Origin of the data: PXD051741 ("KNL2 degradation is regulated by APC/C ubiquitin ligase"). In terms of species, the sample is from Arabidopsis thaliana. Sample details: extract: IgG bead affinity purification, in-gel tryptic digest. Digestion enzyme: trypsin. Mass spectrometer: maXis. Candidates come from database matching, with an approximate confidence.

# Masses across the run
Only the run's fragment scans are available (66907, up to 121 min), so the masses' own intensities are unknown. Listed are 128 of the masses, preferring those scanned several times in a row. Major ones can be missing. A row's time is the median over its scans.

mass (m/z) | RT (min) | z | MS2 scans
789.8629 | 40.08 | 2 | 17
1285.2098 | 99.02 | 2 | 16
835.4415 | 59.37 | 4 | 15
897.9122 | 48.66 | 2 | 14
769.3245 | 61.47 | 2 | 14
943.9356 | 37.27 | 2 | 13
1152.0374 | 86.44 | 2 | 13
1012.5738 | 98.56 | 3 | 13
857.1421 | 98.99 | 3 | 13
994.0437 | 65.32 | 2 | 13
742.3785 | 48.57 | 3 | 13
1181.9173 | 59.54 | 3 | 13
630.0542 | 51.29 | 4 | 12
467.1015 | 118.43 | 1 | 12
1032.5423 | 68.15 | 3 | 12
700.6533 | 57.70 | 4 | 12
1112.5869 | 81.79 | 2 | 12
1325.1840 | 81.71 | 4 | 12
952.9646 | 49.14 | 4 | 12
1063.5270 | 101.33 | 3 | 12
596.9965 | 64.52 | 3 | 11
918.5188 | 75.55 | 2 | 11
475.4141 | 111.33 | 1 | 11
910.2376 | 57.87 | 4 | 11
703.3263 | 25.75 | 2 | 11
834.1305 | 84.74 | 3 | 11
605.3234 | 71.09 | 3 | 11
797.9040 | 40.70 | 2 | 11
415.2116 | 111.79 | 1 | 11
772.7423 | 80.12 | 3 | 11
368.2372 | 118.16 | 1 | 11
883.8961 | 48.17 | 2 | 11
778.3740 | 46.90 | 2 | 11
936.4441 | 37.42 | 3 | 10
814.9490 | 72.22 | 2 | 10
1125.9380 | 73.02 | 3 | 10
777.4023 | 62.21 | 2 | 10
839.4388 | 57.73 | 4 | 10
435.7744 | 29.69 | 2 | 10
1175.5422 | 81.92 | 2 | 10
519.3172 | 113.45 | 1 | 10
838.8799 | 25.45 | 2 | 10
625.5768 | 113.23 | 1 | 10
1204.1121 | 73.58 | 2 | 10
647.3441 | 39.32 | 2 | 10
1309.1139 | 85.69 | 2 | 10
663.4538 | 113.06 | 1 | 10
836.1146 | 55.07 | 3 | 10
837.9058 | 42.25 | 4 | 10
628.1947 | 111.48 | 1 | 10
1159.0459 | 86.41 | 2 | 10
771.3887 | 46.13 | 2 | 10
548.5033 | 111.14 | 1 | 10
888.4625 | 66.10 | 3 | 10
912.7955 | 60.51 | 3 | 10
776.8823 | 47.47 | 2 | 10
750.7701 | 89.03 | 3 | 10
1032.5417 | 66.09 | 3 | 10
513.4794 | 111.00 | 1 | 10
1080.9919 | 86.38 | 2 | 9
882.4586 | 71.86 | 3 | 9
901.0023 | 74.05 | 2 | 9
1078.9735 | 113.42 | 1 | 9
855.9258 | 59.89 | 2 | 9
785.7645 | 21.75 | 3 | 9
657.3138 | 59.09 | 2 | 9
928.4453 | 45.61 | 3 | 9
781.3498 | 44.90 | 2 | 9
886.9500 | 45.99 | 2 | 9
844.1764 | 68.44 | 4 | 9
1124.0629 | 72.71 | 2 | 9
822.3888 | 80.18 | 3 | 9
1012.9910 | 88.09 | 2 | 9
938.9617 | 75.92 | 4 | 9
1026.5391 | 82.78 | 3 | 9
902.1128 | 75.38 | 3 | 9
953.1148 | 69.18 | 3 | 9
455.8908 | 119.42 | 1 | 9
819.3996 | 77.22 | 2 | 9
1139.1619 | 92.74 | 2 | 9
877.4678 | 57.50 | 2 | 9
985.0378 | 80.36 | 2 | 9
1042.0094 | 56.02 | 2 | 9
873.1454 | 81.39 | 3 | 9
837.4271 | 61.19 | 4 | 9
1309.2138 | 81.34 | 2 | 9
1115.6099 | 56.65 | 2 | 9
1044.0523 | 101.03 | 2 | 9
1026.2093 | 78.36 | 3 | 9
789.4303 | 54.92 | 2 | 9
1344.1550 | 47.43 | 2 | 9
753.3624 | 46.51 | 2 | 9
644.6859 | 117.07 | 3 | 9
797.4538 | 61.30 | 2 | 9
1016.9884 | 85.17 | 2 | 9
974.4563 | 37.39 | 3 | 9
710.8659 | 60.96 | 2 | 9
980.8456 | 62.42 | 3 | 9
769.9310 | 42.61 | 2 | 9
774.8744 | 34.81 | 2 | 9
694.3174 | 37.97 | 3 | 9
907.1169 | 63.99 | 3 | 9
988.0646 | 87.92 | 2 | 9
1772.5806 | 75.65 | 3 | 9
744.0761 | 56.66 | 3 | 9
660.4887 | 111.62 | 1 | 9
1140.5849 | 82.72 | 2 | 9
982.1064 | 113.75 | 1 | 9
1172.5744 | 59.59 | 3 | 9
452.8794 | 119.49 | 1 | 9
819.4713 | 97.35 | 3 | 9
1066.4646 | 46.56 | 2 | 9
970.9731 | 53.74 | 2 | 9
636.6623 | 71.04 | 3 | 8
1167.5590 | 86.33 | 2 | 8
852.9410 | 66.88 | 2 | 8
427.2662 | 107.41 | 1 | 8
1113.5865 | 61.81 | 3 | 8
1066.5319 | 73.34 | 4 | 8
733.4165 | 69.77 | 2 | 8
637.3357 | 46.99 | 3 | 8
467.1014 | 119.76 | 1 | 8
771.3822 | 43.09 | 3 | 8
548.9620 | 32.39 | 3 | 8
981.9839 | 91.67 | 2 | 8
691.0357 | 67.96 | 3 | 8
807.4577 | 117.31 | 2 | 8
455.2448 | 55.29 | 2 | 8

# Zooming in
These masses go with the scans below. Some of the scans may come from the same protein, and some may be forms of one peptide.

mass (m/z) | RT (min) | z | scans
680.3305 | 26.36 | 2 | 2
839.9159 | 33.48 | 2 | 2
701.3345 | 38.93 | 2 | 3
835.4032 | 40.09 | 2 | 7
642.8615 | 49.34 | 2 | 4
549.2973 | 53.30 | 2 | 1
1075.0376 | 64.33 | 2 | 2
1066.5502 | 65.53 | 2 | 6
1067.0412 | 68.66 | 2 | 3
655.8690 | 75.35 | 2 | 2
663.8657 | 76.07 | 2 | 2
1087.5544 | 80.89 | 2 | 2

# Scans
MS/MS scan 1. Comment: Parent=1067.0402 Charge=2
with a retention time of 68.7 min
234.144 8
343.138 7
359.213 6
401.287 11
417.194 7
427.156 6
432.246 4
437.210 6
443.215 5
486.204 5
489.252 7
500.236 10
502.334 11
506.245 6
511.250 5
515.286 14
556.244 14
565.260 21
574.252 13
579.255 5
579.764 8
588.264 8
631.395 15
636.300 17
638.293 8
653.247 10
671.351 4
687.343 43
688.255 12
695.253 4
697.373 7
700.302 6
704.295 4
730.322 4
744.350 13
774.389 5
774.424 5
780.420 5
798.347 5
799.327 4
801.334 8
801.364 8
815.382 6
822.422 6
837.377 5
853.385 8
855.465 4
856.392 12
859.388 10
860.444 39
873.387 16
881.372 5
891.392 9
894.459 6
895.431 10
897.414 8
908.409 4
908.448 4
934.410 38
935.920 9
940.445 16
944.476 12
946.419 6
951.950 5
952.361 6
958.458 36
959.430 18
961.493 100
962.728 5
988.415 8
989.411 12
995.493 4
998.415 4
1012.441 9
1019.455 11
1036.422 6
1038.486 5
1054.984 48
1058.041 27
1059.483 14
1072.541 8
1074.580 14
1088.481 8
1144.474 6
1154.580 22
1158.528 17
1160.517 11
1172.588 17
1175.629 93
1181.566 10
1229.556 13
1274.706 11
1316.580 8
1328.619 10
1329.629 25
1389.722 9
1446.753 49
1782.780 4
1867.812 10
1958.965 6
Shortlist: {"MLVDDIGDVTITN(deam)DGATILR": "70%"}
Source protein: T-complex protein 1 subunit alpha (CCT1, P28769), if the peptide is right
Peak annotations: y(3) at 401.287, y(4) at 502.334, y(8) at 860.444, y(9) at 961.493, y(10) at 1074.580, y(11) at 1175.629, y(12) at 1274.706, y(13) at 1389.722, y(14) at 1446.753, y(15)(2+) at 780.420, y(17)(2+) at 895.431, b(5) at 574.252, b(6) at 687.343, b(7) at 744.350, b(8) at 859.388, b(9) at 958.458, b(11) at 1172.588, b(19) at 1958.965, y(9)-17 at 944.476, b(5)-18 at 556.244, b(9)-18 at 940.445, b(11)-18 at 1154.580, p-18(2+) at 1058.041, int. LVDD at 443.215

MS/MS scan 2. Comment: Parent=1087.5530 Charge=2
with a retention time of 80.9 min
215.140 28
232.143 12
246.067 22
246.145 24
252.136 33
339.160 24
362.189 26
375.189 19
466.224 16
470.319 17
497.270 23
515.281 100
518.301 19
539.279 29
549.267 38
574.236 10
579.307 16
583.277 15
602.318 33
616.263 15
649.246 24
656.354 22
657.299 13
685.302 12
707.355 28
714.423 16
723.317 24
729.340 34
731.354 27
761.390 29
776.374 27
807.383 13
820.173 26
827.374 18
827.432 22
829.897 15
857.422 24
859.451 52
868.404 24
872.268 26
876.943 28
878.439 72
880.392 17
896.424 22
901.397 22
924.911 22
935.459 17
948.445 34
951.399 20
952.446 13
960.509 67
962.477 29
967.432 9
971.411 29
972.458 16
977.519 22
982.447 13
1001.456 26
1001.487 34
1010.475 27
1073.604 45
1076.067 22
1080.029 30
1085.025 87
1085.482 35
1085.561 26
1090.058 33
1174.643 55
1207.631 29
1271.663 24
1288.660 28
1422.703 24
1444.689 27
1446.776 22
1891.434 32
Shortlist: {"(+26)-M(ox)LVDDIGDVTITNDGATILR": "35%"}
Source protein: T-complex protein 1 subunit alpha (CCT1, P28769), if the peptide is right
Peak annotations: y(8) at 859.451, y(9) at 960.509, y(10) at 1073.604, y(11) at 1174.643, b(5) at 616.263, b(6) at 729.340, b(8) at 901.397, y(11)-17(2+) at 579.307, b(9)-18 at 982.447

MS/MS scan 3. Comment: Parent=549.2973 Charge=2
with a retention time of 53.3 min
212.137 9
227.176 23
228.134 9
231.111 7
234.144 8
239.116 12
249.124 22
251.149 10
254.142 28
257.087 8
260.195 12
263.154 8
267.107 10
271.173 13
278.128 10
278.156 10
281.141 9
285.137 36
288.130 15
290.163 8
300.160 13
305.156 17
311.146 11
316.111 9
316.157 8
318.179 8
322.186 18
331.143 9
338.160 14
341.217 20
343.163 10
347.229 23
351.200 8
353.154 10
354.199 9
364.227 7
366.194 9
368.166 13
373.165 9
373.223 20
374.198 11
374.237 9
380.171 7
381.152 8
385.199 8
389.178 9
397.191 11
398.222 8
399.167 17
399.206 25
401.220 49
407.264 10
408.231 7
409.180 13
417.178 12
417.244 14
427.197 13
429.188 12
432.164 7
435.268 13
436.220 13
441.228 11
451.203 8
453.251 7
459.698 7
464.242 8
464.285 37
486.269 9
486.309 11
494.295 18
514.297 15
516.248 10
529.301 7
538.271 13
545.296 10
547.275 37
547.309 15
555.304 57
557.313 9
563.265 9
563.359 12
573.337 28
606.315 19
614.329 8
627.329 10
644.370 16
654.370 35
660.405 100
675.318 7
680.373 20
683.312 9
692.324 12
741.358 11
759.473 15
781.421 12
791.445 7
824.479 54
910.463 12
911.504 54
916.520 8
Shortlist: {"WSGLVPWPR": "70%"}
Source protein: Probable methyltransferase PMT9 (At5g14430, Q8VZV7), if the peptide is right
Peak annotations: y(4) at 555.304, y(4)(2+) at 278.156, y(5) at 654.370, y(7) at 824.479, y(8) at 911.504, b(3) at 331.143, y(3)-17 at 441.228, y(4)-17 at 538.271

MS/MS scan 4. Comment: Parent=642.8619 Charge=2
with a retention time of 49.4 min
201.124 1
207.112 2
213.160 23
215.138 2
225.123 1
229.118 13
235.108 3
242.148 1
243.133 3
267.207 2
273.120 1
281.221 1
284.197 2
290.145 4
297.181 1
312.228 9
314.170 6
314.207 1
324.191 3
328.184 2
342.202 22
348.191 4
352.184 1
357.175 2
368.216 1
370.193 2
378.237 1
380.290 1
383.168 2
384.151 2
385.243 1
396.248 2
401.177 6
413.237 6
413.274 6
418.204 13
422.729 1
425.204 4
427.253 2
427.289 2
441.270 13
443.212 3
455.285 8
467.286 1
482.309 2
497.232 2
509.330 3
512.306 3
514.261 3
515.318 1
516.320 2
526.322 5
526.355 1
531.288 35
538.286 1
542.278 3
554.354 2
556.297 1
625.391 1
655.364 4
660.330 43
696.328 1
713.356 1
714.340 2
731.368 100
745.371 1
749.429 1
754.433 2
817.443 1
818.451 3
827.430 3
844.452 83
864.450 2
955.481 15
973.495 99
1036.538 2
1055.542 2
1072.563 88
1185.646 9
Shortlist: {"VLVELAELQDR": "99%"}
Source protein: T-complex protein 1 subunit alpha (CCT1, P28769)
Peak annotations: y(2) at 290.145, y(3) at 418.204, y(4) at 531.288, y(5) at 660.330, y(6) at 731.368, y(7) at 844.452, y(7)(2+) at 422.729, y(8) at 973.495, y(9) at 1072.563, y(10) at 1185.646, b(2) at 213.160, b(3) at 312.228, b(4) at 441.270, b(5) at 554.354, b(6) at 625.391, b(7) at 754.433, y(2)-17 at 273.120, y(3)-17 at 401.177, y(4)-17 at 514.261, y(6)-18 at 713.356, y(6)-17 at 714.340, y(7)-17 at 827.430, y(8)-18 at 955.481, y(9)-17 at 1055.542, a(4) at 413.274, int. VE-28 at 201.124, int. EL-28 at 215.138, int. EL-18 at 225.123, int. VE at 229.118, int. LQ at 242.148, int. EL at 243.133, int. ELA at 314.170, int. LVE-18 at 324.191, int. LVE at 342.202, int. LQD at 357.175, int. VELA at 413.237, int. LAEL at 427.253, int. ELAE at 443.212, int. LVEL at 455.285

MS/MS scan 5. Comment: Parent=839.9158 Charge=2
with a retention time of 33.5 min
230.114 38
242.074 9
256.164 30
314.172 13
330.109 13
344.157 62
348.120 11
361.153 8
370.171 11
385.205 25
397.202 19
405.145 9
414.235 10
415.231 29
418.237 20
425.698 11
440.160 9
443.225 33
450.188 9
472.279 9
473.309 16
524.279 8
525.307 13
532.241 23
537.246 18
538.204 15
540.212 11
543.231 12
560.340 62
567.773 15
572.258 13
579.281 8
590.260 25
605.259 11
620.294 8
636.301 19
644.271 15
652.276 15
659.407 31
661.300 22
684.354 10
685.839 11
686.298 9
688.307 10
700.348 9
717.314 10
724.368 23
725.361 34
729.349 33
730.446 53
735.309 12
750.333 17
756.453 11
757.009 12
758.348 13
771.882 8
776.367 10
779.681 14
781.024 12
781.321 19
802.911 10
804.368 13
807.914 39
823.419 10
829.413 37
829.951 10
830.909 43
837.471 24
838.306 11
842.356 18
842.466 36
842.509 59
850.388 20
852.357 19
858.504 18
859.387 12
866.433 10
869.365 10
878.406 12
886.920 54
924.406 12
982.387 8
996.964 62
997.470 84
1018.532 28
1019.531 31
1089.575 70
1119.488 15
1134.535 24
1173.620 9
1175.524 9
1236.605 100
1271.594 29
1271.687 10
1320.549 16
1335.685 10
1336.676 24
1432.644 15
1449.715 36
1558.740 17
Shortlist: {"TQNVM(ox)AC(cam)QAVSNIVK": "99%"}
Source protein: T-complex protein 1 subunit alpha (CCT1, P28769)
Peak annotations: y(4) at 473.309, y(5) at 560.340, y(6) at 659.407, y(7) at 730.446, y(8) at 858.504, y(9) at 1018.532, y(10) at 1089.575, y(11) at 1236.605, y(12) at 1335.685, y(13) at 1449.715, y(13)(2+) at 725.361, b(2) at 230.114, b(3) at 344.157, b(4) at 443.225, b(5) at 590.260, b(6) at 661.300, b(10) at 1119.488, b(12) at 1320.549, b(6)-17 at 644.271, a(4) at 415.231, p-64(2+) at 807.914, p-18(2+) at 830.909, int. NVM(ox) at 361.153, int. VSNI at 414.235, y(9) iso1 at 1019.531

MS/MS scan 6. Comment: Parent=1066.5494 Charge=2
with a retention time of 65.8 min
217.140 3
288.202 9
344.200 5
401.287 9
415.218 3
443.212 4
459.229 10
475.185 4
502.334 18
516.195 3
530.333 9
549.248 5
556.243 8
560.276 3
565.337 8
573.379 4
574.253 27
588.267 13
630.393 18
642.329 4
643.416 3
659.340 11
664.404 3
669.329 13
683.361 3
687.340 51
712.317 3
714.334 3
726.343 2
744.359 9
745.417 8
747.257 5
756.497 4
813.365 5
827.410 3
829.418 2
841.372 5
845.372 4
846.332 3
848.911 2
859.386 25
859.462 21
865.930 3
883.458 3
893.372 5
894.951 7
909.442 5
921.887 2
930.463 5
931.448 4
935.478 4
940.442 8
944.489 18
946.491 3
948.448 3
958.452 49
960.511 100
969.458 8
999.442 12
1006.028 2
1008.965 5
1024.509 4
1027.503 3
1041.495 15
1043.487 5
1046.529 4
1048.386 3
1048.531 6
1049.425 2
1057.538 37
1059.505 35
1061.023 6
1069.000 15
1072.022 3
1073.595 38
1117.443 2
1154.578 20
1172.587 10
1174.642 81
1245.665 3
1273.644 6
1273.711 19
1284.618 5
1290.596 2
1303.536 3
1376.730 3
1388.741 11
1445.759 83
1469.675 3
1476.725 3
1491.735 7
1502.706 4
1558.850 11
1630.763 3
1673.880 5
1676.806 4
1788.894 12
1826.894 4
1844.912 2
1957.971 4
Shortlist: {"MLVDDIGDVTITNDGATILR": "99%"}
Source protein: T-complex protein 1 subunit alpha (CCT1, P28769)
Peak annotations: y(2) at 288.202, y(3) at 401.287, y(4) at 502.334, y(5) at 573.379, y(6) at 630.393, y(7) at 745.417, y(8) at 859.462, y(9) at 960.511, y(10) at 1073.595, y(11) at 1174.642, y(12) at 1273.711, y(13) at 1388.741, y(14) at 1445.759, y(15) at 1558.850, y(16) at 1673.880, y(17) at 1788.894, y(17)(2+) at 894.951, y(18)(2+) at 944.489, b(3) at 344.200, b(4) at 459.229, b(5) at 574.253, b(6) at 687.340, b(7) at 744.359, b(8) at 859.386, b(9) at 958.452, b(10) at 1059.505, b(11) at 1172.587, b(12) at 1273.644, b(14) at 1502.706, b(16) at 1630.763, b(18) at 1844.912, b(19) at 1957.971, y(18)-18(2+) at 935.478, b(5)-18 at 556.243, b(6)-18 at 669.329, b(7)-18 at 726.343, b(8)-18 at 841.372, b(9)-18 at 940.442, b(10)-18 at 1041.495, b(11)-18 at 1154.578, b(18)-18 at 1826.894, a(2) at 217.140, a(6) at 659.340, a(9) at 930.463, p-18(2+) at 1057.538, int. LVDD at 443.212

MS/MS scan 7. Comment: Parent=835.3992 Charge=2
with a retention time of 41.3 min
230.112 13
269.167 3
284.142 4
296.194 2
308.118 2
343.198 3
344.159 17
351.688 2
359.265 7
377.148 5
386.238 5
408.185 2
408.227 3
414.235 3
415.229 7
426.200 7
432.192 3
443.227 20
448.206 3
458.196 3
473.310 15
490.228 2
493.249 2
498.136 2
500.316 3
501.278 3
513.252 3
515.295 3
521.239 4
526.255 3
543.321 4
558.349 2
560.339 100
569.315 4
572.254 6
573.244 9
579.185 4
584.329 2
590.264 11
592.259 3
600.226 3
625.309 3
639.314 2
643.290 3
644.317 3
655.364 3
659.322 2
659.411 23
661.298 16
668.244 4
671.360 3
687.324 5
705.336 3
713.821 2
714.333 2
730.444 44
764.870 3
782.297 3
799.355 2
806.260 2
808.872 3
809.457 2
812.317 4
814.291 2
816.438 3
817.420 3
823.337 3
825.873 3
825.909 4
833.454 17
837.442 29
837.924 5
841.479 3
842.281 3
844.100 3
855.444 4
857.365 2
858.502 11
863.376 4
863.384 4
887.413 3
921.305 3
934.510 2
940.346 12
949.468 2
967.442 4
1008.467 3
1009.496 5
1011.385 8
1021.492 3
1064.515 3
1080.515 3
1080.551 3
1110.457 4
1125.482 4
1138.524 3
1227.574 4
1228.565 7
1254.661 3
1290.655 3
Compared with scan 5, the neutral mass is about 9.03 Da lighter. Recurring here: that scan's b(4), b(5), b(6), y(4), y(5), y(6), y(7) and y(8). Moved by the same mass: scan 5's b(10) to 1110.457, y(9) to 1009.496, y(10) to 1080.551, y(11) to 1227.574.
Shortlist: {"TQNVM(ox)AC(triox)QAVSNIVK": "90%"}
Source protein: T-complex protein 1 subunit alpha (CCT1, P28769)
Peak annotations: y(3) at 359.265, y(4) at 473.310, y(5) at 560.339, y(6) at 659.411, y(7) at 730.444, y(8) at 858.502, y(9) at 1009.496, y(10) at 1080.551, y(11) at 1227.574, b(2) at 230.112, b(3) at 344.159, b(4) at 443.227, b(5) at 590.264, b(6) at 661.298, b(8) at 940.346, b(9) at 1011.385, b(10) at 1110.457, y(5)-17 at 543.321, y(8)-17 at 841.479, b(4)-17 at 426.200, b(5)-18 at 572.254, b(5)-17 at 573.244, b(6)-18 at 643.290, a(4) at 415.229, int. VSNI at 414.235, int. NVM(ox)A at 432.192, int. M(ox)AC(triox)Q at 498.136

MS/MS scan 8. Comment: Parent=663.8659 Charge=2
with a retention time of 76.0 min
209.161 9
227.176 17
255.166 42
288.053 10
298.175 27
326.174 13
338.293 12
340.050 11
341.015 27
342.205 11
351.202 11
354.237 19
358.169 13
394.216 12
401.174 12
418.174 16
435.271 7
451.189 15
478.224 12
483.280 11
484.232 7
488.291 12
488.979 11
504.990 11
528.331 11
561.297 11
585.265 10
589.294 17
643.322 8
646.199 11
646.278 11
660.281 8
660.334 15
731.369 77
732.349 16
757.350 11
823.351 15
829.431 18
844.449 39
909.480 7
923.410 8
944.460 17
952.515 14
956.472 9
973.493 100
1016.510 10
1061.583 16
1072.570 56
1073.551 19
Relative to scan 4, this peptide measures about 42.01 Da heavier. The peaks in common include scan 4's y(5), y(6), y(7), y(8) and y(9). Moved by the same mass: scan 4's b(2) to 255.166, b(3) to 354.237, b(4) to 483.280.
Shortlist: {"(ac)-VLVELAELQDR": "80%"}
Source protein: T-complex protein 1 subunit alpha (CCT1, P28769), if the peptide is right
Peak annotations: y(5) at 660.334, y(6) at 731.369, y(7) at 844.449, y(8) at 973.493, y(9) at 1072.570, b(2) at 255.166, b(3) at 354.237, b(4) at 483.280, y(3)-17 at 401.174, y(8)-17 at 956.472, a(2) at 227.176

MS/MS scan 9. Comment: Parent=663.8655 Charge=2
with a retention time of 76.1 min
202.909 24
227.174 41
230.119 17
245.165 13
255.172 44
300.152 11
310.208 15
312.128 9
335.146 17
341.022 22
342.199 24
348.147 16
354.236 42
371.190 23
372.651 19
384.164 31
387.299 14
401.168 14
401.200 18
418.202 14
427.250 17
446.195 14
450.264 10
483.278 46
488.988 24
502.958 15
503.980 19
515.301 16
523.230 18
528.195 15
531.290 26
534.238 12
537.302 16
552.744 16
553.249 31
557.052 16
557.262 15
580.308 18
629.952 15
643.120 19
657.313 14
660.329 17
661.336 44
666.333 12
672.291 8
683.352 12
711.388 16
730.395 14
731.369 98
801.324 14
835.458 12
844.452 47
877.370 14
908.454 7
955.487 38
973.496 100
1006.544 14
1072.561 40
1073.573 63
Against scan 4, the neutral mass is about 42.01 Da heavier. The peaks in common include that scan's y(3), y(4), y(5), y(6), y(7), y(8) and y(9). Shifted by that mass: that scan's b(2) to 255.172, b(3) to 354.236, b(4) to 483.278.
Shortlist: {"(ac)-VLVELAELQDR": "85%"}
Source protein: T-complex protein 1 subunit alpha (CCT1, P28769)
Peak annotations: y(3) at 418.202, y(4) at 531.290, y(5) at 660.329, y(6) at 731.369, y(7) at 844.452, y(8) at 973.496, y(9) at 1072.561, b(2) at 255.172, b(3) at 354.236, b(4) at 483.278, y(8)-18 at 955.487, a(2) at 227.174, int. LVE at 342.199, int. ELQ at 371.190

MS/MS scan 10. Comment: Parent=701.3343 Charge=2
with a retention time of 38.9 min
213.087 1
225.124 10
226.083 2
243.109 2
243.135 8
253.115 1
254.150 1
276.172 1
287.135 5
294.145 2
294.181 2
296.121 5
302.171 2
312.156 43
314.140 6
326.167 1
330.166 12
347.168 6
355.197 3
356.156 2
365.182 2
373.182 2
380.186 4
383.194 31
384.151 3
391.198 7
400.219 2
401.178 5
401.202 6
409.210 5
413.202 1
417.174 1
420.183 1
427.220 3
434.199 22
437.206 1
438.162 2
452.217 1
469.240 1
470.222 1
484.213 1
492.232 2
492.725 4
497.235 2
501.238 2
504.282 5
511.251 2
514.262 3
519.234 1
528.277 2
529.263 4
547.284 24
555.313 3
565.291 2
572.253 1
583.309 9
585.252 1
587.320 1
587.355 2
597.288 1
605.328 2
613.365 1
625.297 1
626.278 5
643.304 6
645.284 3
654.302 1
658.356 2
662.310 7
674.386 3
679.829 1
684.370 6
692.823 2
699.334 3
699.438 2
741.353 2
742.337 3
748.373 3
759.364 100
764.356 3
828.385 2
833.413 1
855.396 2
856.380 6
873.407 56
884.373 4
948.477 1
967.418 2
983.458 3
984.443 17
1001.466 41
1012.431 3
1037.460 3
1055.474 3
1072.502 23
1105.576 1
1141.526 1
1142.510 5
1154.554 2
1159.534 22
Shortlist: {"(ac)-SISAQNPDISGDR": "99%"}
Source protein: T-complex protein 1 subunit alpha (CCT1, P28769)
Peak annotations: y(3) at 347.168, y(4) at 434.199, y(5) at 547.284, y(6) at 662.310, y(7) at 759.364, y(7)(2+) at 380.186, y(8) at 873.407, y(8)(2+) at 437.206, y(9) at 1001.466, y(9)(2+) at 501.238, y(10) at 1072.502, y(11) at 1159.534, b(2) at 243.135, b(3) at 330.166, b(4) at 401.202, b(5) at 529.263, b(6) at 643.304, y(4)-17 at 417.174, y(6)-17 at 645.284, y(7)-18 at 741.353, y(7)-17 at 742.337, y(8)-17 at 856.380, y(9)-18 at 983.458, y(9)-17 at 984.443, y(9)-18(2+) at 492.232, y(9)-17(2+) at 492.725, y(10)-17 at 1055.474, y(11)-18 at 1141.526, y(11)-17 at 1142.510, b(2)-18 at 225.124, b(3)-18 at 312.156, b(4)-18 at 383.194, b(5)-18 at 511.251, b(6)-18 at 625.297, b(6)-17 at 626.278, a(3) at 302.171, p-17(2+) at 692.823, int. PD at 213.087, int. QN at 243.109, int. SAQ at 287.135, int. ISAQ at 400.219, int. SAQN at 401.178, int. PDIS at 413.202, int. PDISG at 470.222, int. PDISGD at 585.252

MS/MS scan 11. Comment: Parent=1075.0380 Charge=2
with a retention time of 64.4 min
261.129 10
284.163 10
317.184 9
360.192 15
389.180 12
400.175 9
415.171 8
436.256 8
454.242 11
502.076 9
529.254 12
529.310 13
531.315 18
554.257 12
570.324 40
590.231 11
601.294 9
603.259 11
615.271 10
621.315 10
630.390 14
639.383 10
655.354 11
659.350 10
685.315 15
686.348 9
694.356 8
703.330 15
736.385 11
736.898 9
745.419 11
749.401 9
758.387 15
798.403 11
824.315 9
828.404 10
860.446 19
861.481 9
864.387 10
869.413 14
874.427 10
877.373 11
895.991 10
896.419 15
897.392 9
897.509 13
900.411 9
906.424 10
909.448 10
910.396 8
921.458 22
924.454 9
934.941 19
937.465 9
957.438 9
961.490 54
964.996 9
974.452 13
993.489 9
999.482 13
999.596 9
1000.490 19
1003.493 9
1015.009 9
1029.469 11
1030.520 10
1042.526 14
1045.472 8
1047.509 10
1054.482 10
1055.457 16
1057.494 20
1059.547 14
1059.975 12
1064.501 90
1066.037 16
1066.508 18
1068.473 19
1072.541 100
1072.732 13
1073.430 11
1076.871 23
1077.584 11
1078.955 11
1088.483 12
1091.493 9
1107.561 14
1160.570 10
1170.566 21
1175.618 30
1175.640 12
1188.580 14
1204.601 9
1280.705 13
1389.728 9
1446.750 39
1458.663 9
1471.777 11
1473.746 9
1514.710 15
Shortlist: {"M(ox)LVDDIGDVTITN(deam)DGATILR": "90%"}
Source protein: T-complex protein 1 subunit alpha (CCT1, P28769)
Peak annotations: y(6) at 630.390, y(7) at 745.419, y(8) at 860.446, y(9) at 961.490, y(11) at 1175.618, y(13) at 1389.728, y(14) at 1446.750, b(2) at 261.129, b(3) at 360.192, b(6) at 703.330, b(9) at 974.452, b(11) at 1188.580, y(13)-18(2+) at 686.348, b(6)-18 at 685.315, b(10)-18 at 1057.494, b(11)-18 at 1170.566, p-18(2+) at 1066.037, p-17(2+) at 1066.508

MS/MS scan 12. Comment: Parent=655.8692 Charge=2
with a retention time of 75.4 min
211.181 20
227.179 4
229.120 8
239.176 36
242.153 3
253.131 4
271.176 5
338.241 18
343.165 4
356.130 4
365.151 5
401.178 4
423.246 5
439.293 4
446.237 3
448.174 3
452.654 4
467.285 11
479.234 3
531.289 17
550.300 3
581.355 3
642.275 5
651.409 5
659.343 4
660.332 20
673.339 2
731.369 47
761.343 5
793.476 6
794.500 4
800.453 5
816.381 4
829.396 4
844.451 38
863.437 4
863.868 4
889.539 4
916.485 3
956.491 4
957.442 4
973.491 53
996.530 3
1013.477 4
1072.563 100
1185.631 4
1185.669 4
Compared with scan 4, the neutral mass is about 26.01 Da heavier. Recurring here: scan 4's y(4), y(5), y(6), y(7), y(8) and y(9). Shifted by that mass: scan 4's b(2) to 239.176, b(3) to 338.241, b(4) to 467.285, b(6) to 651.409.
Shortlist: {"(+26)-VLVELAELQDR": "85%"}
Source protein: T-complex protein 1 subunit alpha (CCT1, P28769)
Peak annotations: y(4) at 531.289, y(5) at 660.332, y(6) at 731.369, y(7) at 844.451, y(8) at 973.491, y(9) at 1072.563, b(2) at 239.176, b(3) at 338.241, b(4) at 467.285, b(6) at 651.409, y(3)-17 at 401.178, a(2) at 211.181, a(4) at 439.293, int. VE at 229.120

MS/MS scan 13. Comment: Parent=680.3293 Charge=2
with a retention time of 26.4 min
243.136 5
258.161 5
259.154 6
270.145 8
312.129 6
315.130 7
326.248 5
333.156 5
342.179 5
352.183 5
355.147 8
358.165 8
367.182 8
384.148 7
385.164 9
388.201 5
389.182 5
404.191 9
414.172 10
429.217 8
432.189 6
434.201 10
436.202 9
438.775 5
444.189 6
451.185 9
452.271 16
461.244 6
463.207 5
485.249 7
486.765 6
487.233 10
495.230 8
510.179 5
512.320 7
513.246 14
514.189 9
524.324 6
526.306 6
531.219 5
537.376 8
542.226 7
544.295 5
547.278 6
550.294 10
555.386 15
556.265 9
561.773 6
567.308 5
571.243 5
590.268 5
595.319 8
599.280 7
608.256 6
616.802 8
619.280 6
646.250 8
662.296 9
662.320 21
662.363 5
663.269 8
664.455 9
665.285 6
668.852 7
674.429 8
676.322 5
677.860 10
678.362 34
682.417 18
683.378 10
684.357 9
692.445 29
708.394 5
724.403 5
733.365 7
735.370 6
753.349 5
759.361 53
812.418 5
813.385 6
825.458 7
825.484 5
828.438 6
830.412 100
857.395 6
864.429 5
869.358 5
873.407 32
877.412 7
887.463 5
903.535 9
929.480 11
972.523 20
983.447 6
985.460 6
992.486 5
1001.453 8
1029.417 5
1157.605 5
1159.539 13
Against scan 10, this peptide measures about 42.01 Da lighter. Shared peaks include scan 10's y(4), y(5), y(6), y(7), y(8), y(9) and y(11).
Shortlist: {"SISAQNPDISGDR": "99%"}
Source protein: T-complex protein 1 subunit alpha (CCT1, P28769)
Peak annotations: y(4) at 434.201, y(5) at 547.278, y(6) at 662.320, y(7) at 759.361, y(8) at 873.407, y(9) at 1001.453, y(11) at 1159.539, b(8) at 813.385, y(9)-18 at 983.447, b(3)-18 at 270.145

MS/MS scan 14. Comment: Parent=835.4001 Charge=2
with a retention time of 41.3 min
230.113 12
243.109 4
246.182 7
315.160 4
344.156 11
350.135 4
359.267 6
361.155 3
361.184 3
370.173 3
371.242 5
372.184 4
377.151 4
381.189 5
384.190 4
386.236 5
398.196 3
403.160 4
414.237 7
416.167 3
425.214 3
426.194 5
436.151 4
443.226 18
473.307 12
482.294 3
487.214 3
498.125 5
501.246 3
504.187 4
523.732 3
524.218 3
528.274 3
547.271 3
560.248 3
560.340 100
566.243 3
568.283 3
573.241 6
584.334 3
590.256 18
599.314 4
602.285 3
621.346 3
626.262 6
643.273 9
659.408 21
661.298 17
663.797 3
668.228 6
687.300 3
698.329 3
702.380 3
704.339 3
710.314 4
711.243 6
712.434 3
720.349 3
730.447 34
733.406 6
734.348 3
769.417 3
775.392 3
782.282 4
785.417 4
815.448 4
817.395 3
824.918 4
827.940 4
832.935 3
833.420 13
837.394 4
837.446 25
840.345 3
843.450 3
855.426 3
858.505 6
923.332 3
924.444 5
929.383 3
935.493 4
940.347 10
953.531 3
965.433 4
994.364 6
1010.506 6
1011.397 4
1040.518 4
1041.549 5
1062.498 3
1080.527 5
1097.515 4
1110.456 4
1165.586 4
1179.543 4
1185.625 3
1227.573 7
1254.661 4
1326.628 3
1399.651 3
Same precursor as scan 7 and at about the same time. Recurring here: scan 7's y(3), y(4), y(5), y(6), y(7), y(8), y(10) and y(11).
Shortlist: {"TQNVM(ox)AC(triox)QAVSNIVK": "90%"}
Source protein: T-complex protein 1 subunit alpha (CCT1, P28769)
Peak annotations: y(2) at 246.182, y(3) at 359.267, y(4) at 473.307, y(5) at 560.340, y(6) at 659.408, y(7) at 730.447, y(8) at 858.505, y(10) at 1080.527, y(11) at 1227.573, y(12) at 1326.628, b(2) at 230.113, b(3) at 344.156, b(4) at 443.226, b(5) at 590.256, b(6) at 661.298, b(8) at 940.347, b(9) at 1011.397, b(10) at 1110.456, y(7)-18 at 712.434, b(4)-18 at 425.214, b(4)-17 at 426.194, b(5)-17 at 573.241, b(8)-17 at 923.332, b(9)-17 at 994.364, int. QN at 243.109, int. NVM(ox) at 361.155, int. VSNI at 414.237

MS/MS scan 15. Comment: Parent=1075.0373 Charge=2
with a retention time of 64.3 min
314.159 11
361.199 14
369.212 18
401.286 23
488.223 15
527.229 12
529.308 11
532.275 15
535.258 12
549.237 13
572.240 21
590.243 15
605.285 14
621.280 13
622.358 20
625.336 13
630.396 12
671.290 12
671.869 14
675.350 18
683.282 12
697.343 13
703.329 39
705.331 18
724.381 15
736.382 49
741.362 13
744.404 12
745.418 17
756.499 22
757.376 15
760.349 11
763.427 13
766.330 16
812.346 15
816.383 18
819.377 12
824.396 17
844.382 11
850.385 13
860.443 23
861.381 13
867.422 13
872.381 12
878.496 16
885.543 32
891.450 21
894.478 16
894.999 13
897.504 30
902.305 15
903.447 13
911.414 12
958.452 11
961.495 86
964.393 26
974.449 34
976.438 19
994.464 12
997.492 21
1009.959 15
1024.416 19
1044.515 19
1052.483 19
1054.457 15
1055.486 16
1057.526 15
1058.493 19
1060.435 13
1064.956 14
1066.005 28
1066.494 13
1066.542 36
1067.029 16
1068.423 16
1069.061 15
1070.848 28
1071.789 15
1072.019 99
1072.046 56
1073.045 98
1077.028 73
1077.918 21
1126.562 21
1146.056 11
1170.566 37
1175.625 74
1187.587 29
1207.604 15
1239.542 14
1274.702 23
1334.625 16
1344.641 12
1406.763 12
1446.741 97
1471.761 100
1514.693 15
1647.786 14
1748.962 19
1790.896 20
Same precursor as scan 11 and at about the same time. The peaks in common include scan 11's b(6), b(9), y(6), y(7), y(8), y(9), y(11) and y(14).
Shortlist: {"M(ox)LVDDIGDVTITN(deam)DGATILR": "99%"}
Source protein: T-complex protein 1 subunit alpha (CCT1, P28769)
Peak annotations: y(3) at 401.286, y(6) at 630.396, y(7) at 745.418, y(8) at 860.443, y(9) at 961.495, y(11) at 1175.625, y(12) at 1274.702, y(14) at 1446.741, b(5) at 590.243, b(6) at 703.329, b(7) at 760.349, b(9) at 974.449, b(5)-18 at 572.240, b(11)-18 at 1170.566

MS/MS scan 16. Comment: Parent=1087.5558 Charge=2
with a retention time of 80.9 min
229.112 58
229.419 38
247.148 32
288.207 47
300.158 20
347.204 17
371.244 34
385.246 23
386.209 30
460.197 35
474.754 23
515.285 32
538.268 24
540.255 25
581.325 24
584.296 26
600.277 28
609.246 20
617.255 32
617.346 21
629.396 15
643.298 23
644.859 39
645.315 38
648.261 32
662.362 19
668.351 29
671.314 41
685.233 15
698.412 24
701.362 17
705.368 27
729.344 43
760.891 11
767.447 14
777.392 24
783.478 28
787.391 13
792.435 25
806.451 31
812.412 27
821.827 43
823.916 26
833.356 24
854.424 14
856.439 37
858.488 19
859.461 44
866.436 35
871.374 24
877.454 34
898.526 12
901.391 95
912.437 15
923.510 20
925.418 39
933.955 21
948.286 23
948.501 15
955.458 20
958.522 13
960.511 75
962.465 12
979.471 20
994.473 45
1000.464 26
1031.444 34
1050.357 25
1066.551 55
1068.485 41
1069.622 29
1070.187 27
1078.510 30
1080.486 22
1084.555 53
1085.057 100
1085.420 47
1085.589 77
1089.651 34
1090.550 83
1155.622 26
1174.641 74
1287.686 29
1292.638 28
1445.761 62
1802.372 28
Shortlist: {"(ac)-MLVDDIGDVTITNDGATILR": "35%"}
Source protein: T-complex protein 1 subunit alpha (CCT1, P28769), if the peptide is right
Peak annotations: y(2) at 288.207, y(8) at 859.461, y(9) at 960.511, y(11) at 1174.641, y(14) at 1445.761, b(3) at 386.209, b(6) at 729.344, b(8) at 901.391, b(9) at 1000.464

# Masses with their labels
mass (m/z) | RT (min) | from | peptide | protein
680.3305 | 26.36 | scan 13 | SISAQNPDISGDR | CCT1
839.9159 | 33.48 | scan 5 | TQNVM(ox)AC(cam)QAVSNIVK | CCT1
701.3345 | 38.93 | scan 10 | (ac)-SISAQNPDISGDR | CCT1
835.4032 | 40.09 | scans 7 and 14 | TQNVM(ox)AC(triox)QAVSNIVK | CCT1
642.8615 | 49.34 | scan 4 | VLVELAELQDR | CCT1
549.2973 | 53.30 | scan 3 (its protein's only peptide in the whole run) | WSGLVPWPR (uncertain) | At5g14430, if the peptide is right (rests on one peptide)
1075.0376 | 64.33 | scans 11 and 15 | M(ox)LVDDIGDVTITN(deam)DGATILR | CCT1
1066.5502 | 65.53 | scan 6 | MLVDDIGDVTITNDGATILR | CCT1
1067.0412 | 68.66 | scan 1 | MLVDDIGDVTITN(deam)DGATILR (uncertain) | CCT1, if the peptide is right
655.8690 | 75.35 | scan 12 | (+26)-VLVELAELQDR | CCT1
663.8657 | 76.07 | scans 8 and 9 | (ac)-VLVELAELQDR | CCT1
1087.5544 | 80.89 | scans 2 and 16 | (ac)-MLVDDIGDVTITNDGATILR (only a guess) | CCT1, if the peptide is right

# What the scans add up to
- Scans 4, 5, 6, 7, 9, 10, 11, 12, 13, 14 and 15: 4 peptides of T-complex protein 1 subunit alpha (CCT1, P28769). These scans cover residues 2-14, 22-36, 47-66 and 77-87 of its 545 residues. Scans 1, 2, 8 and 16 may belong here too.